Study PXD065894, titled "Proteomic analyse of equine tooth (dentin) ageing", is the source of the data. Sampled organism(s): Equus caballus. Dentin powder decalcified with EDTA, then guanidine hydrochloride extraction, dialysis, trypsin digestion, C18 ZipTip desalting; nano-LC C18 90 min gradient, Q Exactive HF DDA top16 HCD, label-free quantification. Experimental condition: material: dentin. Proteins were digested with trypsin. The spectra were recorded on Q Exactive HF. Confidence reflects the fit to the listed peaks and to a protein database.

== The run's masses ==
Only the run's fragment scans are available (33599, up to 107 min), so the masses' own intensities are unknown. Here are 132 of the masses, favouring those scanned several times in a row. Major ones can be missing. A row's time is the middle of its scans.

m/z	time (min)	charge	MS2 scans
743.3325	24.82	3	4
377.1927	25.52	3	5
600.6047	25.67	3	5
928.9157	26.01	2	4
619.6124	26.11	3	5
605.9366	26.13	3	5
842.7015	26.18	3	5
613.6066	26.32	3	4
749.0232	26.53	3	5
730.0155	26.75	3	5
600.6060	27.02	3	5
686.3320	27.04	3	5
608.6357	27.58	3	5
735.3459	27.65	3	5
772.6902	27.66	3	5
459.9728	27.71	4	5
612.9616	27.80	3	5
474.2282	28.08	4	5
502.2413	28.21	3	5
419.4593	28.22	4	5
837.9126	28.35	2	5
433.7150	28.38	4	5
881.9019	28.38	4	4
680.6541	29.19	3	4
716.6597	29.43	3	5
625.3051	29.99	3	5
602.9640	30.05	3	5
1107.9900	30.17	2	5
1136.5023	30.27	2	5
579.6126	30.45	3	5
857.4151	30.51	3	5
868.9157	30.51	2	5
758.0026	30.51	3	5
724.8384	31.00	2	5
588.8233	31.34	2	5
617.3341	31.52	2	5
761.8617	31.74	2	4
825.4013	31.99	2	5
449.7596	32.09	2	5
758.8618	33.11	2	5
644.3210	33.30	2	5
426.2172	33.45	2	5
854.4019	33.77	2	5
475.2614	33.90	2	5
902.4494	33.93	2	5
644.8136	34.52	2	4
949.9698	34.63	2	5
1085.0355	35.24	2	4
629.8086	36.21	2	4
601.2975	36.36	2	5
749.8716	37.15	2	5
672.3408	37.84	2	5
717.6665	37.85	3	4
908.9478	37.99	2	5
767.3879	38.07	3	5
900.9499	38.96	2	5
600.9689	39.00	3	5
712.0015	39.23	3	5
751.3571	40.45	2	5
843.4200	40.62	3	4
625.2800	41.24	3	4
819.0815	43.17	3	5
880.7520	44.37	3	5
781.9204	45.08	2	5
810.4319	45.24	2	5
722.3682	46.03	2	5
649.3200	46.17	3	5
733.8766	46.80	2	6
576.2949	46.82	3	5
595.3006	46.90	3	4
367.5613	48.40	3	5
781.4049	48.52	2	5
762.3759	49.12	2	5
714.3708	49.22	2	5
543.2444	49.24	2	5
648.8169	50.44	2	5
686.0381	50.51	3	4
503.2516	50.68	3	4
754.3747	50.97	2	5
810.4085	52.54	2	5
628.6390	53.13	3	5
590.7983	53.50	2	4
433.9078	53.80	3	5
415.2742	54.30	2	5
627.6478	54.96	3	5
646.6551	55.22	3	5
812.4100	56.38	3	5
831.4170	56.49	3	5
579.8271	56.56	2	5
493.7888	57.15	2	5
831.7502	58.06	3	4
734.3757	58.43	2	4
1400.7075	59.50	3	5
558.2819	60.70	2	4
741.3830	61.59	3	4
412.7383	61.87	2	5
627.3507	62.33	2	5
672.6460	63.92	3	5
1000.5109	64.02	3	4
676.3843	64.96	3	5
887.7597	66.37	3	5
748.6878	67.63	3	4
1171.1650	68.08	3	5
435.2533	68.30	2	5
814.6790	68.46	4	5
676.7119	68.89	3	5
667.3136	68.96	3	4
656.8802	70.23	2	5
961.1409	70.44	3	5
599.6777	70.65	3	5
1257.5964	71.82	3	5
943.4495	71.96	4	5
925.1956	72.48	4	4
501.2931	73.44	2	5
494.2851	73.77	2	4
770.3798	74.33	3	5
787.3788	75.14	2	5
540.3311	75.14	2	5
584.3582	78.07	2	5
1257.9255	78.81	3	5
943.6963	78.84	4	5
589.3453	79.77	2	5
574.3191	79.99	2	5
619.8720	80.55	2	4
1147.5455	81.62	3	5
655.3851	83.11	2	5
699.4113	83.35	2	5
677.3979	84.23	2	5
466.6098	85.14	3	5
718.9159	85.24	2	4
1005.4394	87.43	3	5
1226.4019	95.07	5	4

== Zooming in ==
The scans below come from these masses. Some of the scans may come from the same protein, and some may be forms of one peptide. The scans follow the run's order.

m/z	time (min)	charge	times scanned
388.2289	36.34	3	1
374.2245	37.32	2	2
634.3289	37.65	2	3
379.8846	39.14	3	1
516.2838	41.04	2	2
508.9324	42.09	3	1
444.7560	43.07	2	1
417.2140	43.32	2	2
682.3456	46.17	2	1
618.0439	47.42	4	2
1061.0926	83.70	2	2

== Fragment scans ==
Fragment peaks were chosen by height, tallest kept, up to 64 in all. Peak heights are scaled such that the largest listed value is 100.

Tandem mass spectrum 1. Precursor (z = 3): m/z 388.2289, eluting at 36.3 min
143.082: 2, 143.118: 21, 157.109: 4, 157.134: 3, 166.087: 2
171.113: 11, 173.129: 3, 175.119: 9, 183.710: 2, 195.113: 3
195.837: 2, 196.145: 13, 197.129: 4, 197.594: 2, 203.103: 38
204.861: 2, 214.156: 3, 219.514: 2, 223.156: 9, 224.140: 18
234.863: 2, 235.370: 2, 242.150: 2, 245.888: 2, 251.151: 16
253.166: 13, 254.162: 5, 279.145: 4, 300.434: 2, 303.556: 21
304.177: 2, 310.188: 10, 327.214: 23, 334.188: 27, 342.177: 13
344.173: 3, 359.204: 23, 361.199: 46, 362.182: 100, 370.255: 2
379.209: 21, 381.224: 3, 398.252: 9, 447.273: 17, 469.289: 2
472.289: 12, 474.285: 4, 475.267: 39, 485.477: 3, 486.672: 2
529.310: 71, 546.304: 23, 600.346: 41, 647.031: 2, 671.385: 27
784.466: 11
Assignment: QIHLAAGIRPS
Estimated probability: 0.99
Source protein: Matrix metallopeptidase 20 (MMP20, F7BFH0)
Labelled peaks: int. AA (143.08) | int. GI-CO (143.12) | int. GI (171.11) | y2 (203.10) | a2 (214.16) | int. IH-CO (223.16) | b2-H2O (224.14) | b2 (242.15) | int. IH (251.15) | int. RP (254.16) | int. GIR (327.21) | y3-NH3 (342.18) | y3 (359.20) | b3-H2O (361.20) | b3-NH3 (362.18) | b3 (379.21) | int. AGIR (398.25) | y4 (472.29) | b4-H2O (474.29) | b4-NH3 (475.27) | y5 (529.31) | b5-NH3 (546.30) | y6 (600.35) | y7 (671.39) | y8 (784.47)

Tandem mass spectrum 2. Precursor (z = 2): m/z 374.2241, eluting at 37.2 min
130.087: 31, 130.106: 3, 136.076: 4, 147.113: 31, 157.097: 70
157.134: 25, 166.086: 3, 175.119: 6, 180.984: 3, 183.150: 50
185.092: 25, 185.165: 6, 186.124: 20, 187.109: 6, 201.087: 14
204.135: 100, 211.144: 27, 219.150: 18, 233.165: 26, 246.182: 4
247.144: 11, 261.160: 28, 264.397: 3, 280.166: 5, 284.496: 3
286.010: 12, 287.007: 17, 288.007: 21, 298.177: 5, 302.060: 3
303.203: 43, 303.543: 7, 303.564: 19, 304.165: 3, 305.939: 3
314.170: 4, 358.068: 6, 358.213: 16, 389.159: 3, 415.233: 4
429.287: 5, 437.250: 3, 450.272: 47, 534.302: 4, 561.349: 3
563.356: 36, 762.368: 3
Assignment: SPLFVGK
Estimated probability: 0.99
Source protein: Serpin family A member 1 (SERPINA1, A0A5F5PRE7)
Labelled peaks: y1-NH3 (130.09) | y1 (147.11) | a2 (157.10) | int. PL-CO (183.15) | b2 (185.09) | y2-H2O (186.12) | y2-NH3 (187.11) | y2 (204.14) | int. PL (211.14) | int. FV-CO (219.15) | int. LF-CO (233.17) | int. FV (247.14) | int. LF (261.16) | b3-H2O (280.17) | b3 (298.18) | y3 (303.20) | int. FVG (304.17) | int. PLF (358.21) | y4 (450.27) | y5 (563.36)

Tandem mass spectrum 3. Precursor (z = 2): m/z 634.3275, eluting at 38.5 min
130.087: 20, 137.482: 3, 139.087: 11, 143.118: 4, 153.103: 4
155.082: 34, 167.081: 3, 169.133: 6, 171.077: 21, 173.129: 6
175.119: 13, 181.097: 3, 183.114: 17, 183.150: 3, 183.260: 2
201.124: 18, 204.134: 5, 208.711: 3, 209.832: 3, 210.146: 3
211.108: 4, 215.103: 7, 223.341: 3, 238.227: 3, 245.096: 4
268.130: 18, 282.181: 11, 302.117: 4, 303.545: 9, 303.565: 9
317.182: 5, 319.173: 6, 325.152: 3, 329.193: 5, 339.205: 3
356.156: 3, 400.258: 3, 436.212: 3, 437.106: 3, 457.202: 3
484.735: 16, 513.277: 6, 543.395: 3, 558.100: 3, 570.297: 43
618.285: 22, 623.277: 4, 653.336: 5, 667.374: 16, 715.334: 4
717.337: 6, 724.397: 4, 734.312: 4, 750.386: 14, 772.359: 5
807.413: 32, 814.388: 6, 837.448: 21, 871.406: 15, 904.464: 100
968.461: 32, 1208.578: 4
Assignment: none found

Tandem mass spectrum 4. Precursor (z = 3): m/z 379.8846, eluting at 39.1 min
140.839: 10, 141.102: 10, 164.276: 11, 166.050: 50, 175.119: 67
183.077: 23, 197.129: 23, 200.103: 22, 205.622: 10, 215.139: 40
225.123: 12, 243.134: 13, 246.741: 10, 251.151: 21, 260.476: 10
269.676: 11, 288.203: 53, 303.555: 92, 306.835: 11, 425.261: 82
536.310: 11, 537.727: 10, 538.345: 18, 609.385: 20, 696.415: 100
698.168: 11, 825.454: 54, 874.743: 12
Assignment: AQLESALHLR
Estimated probability: 0.99
Source protein: Serpin family A member 10 (SERPINA10, A0A5F5Q4D2)
Labelled peaks: y1 (175.12) | b2-NH3 (183.08) | b2 (200.10) | int. LE-CO (215.14) | int. LE-H2O (225.12) | int. LE (243.13) | int. LH (251.15) | y4++ (269.68) | y2 (288.20) | y3 (425.26) | y4 (538.35) | y5 (609.39) | y6 (696.42) | y7 (825.45)

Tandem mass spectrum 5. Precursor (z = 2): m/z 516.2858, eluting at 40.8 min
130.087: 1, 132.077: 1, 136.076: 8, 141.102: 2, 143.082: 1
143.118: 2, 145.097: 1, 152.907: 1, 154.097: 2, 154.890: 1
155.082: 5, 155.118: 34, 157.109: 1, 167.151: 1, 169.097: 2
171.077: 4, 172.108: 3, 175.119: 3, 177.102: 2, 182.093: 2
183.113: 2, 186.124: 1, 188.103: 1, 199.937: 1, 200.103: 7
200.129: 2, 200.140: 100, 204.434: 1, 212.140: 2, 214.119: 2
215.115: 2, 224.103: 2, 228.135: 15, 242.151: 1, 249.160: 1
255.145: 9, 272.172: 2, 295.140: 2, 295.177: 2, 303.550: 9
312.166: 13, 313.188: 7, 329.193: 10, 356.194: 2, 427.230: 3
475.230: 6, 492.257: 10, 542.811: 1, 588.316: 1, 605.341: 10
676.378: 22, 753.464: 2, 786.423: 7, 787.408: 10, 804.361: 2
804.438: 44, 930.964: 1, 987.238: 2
Assignment: [Carbamidomethyl]-GIQALYGPR
Estimated probability: 0.65
Source protein: Matrix metallopeptidase 20 (MMP20, F7BFH0), if the peptide is right
Labelled peaks: immonium Y (136.08) | int. GP (155.08) | y1-H2O (157.11) | int. QA-CO (172.11) | y1 (175.12) | int. QA (200.10) | a2 (200.14) | b2 (228.14) | int. IQ (242.15) | y2-NH3 (255.15) | y2 (272.17) | y3-NH3 (312.17) | int. IQA (313.19) | y3 (329.19) | b3 (356.19) | b4 (427.23) | y4-NH3 (475.23) | y4 (492.26) | y5-NH3 (588.32) | y5 (605.34) | y6 (676.38) | y7-NH3 (787.41) | y7 (804.44)

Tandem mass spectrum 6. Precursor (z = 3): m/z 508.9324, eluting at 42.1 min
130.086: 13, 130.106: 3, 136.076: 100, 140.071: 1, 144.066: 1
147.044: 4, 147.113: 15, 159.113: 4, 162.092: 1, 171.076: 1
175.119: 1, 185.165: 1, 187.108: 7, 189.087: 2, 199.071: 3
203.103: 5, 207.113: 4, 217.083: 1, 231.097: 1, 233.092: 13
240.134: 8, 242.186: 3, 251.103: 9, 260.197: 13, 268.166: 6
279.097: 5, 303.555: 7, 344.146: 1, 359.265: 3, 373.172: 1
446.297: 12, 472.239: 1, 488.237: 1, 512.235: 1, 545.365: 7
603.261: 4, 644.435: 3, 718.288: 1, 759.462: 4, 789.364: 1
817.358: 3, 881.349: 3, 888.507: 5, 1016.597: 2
Assignment: YDTEKEDVVSVLK
Estimated probability: 0.99
Source protein: Matrix metallopeptidase 20 (MMP20, F7BFH0)
Labelled peaks: y1-NH3 (130.09) | immonium Y (136.08) | y1 (147.11) | int. VS-CO (159.11) | int. VS (187.11) | int. DT-CO (189.09) | int. DT-H2O (199.07) | int. TE-CO (203.10) | int. DT (217.08) | int. TE (231.10) | y2-H2O (242.19) | a2 (251.10) | y2 (260.20) | b2 (279.10) | int. EDV (344.15) | y3 (359.27) | int. KED (373.17) | y4 (446.30) | int. KEDV (472.24) | int. TEKE (488.24) | y5 (545.37) | y6 (644.44) | y7 (759.46) | b7 (881.35) | y8 (888.51) | y9 (1016.60)

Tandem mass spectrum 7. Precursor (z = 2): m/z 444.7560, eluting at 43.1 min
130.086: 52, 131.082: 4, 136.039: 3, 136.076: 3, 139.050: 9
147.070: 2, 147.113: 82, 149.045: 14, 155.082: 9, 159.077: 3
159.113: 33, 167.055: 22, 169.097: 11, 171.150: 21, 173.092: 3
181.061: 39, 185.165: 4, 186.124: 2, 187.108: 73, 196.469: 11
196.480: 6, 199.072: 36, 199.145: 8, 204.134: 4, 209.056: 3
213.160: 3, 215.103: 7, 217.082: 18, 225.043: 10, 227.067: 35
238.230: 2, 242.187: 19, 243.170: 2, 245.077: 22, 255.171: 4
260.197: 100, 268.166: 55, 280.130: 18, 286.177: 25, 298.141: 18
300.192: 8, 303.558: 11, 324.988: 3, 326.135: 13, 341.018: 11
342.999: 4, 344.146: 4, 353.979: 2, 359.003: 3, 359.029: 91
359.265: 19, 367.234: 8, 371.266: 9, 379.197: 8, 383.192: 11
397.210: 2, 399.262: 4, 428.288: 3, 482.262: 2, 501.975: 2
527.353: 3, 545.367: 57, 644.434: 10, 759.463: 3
Compared with scan 6, this peptide measures about 636.28 Da lighter. Shared peaks include that scan's y1, y2, y3, y5, y6 and y7. Moved by the same mass: scan 6's b7 to 245.08 (b2 here).
Assignment: EDVVSVLK
Estimated probability: 0.99
Source protein: Matrix metallopeptidase 20 (MMP20, F7BFH0)
Labelled peaks: y1-NH3 (130.09) | y1 (147.11) | a2 (217.08) | b2-H2O (227.07) | y2-H2O (242.19) | y2-NH3 (243.17) | b2 (245.08) | y2 (260.20) | int. VVS-H2O (268.17) | int. VVS (286.18) | int. SVL (300.19) | b3-H2O (326.14) | b3 (344.15) | y3 (359.27) | int. VSVL (399.26) | y4-H2O (428.29) | y5-H2O (527.35) | y5 (545.37) | y6 (644.43) | y7 (759.46)

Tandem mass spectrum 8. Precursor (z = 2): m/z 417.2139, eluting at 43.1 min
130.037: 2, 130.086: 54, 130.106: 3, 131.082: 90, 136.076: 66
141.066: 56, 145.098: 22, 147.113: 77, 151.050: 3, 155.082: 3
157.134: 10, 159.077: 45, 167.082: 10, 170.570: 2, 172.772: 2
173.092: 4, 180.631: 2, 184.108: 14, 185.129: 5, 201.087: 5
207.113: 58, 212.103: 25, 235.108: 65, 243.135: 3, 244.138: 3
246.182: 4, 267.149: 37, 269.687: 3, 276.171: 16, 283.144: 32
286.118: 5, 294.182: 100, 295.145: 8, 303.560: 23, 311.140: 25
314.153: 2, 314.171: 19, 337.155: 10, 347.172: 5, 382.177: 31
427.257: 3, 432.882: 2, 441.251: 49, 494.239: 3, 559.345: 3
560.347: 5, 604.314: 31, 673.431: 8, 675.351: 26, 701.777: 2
Assignment: GTAYFFK
Estimated probability: 0.98
Source protein: Matrix metallopeptidase 20 (MMP20, F7BFH0)
Labelled peaks: y1-NH3 (130.09) | a2 (131.08) | immonium Y (136.08) | b2-H2O (141.07) | int. TA-CO (145.10) | y1 (147.11) | int. TA-H2O (155.08) | b2 (159.08) | int. TA (173.09) | int. AY-CO (207.11) | b3-H2O (212.10) | int. AY (235.11) | int. FF-CO (267.15) | y2-H2O (276.17) | int. YF-CO (283.14) | y2 (294.18) | int. FF (295.15) | int. YF (311.14) | int. AYF (382.18) | y3 (441.25) | y4 (604.31) | y5 (675.35)

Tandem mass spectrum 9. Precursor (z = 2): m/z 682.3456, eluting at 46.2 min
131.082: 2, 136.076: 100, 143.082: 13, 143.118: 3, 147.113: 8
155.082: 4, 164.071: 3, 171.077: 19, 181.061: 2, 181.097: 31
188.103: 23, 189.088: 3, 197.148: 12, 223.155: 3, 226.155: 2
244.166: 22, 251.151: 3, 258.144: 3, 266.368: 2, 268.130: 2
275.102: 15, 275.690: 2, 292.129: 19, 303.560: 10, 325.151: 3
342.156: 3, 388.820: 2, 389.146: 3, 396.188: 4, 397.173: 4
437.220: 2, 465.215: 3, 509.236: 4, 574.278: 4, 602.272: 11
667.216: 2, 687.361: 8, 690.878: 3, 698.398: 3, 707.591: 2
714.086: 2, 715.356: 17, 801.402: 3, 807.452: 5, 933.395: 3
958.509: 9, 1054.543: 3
Assignment: YQNPYGFHLPK
Estimated probability: 0.99
Source protein: Matrix metallopeptidase 20 (MMP20, F7BFH0)
Labelled peaks: immonium Y (136.08) | y1 (147.11) | int. HL-CO (223.16) | y2-H2O (226.16) | y2 (244.17) | int. HL (251.15) | b2-NH3 (275.10) | b2 (292.13) | int. GFH (342.16) | b3-NH3 (389.15) | int. PYGF (465.22) | int. PYGFH (602.27) | y6 (698.40) | int. PYGFHL (715.36) | y8 (958.51)

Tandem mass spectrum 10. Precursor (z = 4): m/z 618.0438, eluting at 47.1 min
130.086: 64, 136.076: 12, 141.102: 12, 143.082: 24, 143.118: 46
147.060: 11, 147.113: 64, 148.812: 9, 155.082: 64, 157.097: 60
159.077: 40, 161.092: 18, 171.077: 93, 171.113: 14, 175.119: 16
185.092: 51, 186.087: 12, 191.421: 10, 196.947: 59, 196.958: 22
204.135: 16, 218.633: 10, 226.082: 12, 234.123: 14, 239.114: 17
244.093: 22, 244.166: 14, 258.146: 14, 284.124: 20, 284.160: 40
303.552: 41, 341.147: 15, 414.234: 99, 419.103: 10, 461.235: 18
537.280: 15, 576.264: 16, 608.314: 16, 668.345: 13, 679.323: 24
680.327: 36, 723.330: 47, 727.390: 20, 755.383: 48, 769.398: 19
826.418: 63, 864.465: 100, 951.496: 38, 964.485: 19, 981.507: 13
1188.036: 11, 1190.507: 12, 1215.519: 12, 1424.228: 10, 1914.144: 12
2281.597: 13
Assignment: GTLAH[Carbamidomethyl]AFAPGEGLGGDTHFDNAEK
Estimated probability: 0.35
Source protein: Matrix metallopeptidase 20 (MMP20, F7BFH0), if the peptide is right
Labelled peaks: y1-NH3 (130.09) | y1 (147.11) | b2 (159.08) | int. GEG-H2O (226.08) | int. GEG (244.09) | a3 (244.17) | y2-H2O (258.15) | int. PGE (284.12) | int. PGEG (341.15) | y4 (461.24) | b5 (537.28) | y5 (576.26) | b6 (608.31) | y6 (723.33) | a7 (727.39) | b7 (755.38) | b8 (826.42) | y11 (1190.51)

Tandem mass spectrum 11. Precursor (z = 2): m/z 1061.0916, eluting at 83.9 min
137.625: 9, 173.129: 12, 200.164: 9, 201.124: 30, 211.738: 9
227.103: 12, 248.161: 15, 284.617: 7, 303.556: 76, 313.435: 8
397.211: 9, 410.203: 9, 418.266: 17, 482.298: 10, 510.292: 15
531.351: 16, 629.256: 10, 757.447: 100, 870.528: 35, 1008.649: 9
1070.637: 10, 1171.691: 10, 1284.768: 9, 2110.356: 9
Assignment: LSISGTYDLTSILPELGITK
Estimated probability: 0.90
Source protein: Serpin family A member 1 (SERPINA1, A0A5F5PRE7)
Labelled peaks: a2 (173.13) | b2 (201.12) | int. PE (227.10) | y2 (248.16) | int. PELG (397.21) | y4 (418.27) | int. PELGI (510.29) | y5 (531.35) | y7 (757.45) | y8 (870.53) | y10 (1070.64) | y11 (1171.69) | y12 (1284.77)

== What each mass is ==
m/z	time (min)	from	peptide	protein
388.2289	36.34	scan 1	QIHLAAGIRPS	MMP20
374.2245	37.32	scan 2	SPLFVGK	SERPINA1
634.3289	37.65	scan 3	unknown	-
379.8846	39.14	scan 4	AQLESALHLR	SERPINA10
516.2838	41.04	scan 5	[Carbamidomethyl]-GIQALYGPR (uncertain)	MMP20, if the peptide is right
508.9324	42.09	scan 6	YDTEKEDVVSVLK	MMP20
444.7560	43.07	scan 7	EDVVSVLK	MMP20
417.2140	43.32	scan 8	GTAYFFK	MMP20
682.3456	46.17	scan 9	YQNPYGFHLPK	MMP20
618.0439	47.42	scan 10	GTLAH[Carbamidomethyl]AFAPGEGLGGDTHFDNAEK (only a guess)	MMP20, if the peptide is right
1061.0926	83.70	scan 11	LSISGTYDLTSILPELGITK	SERPINA1

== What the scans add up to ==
- Scans 1, 6, 7, 8 and 9: 5 peptides of Matrix metallopeptidase 20 (MMP20, F7BFH0). These scans cover residues 250-260, 324-334, 357-363 and 464-476 of its 483 residues. Scans 5 and 10 may belong here too.
- Scans 2 and 11: 2 peptides of Serpin family A member 1 (SERPINA1, A0A5F5PRE7). These scans cover residues 359-378 and 449-455 of its 462 residues.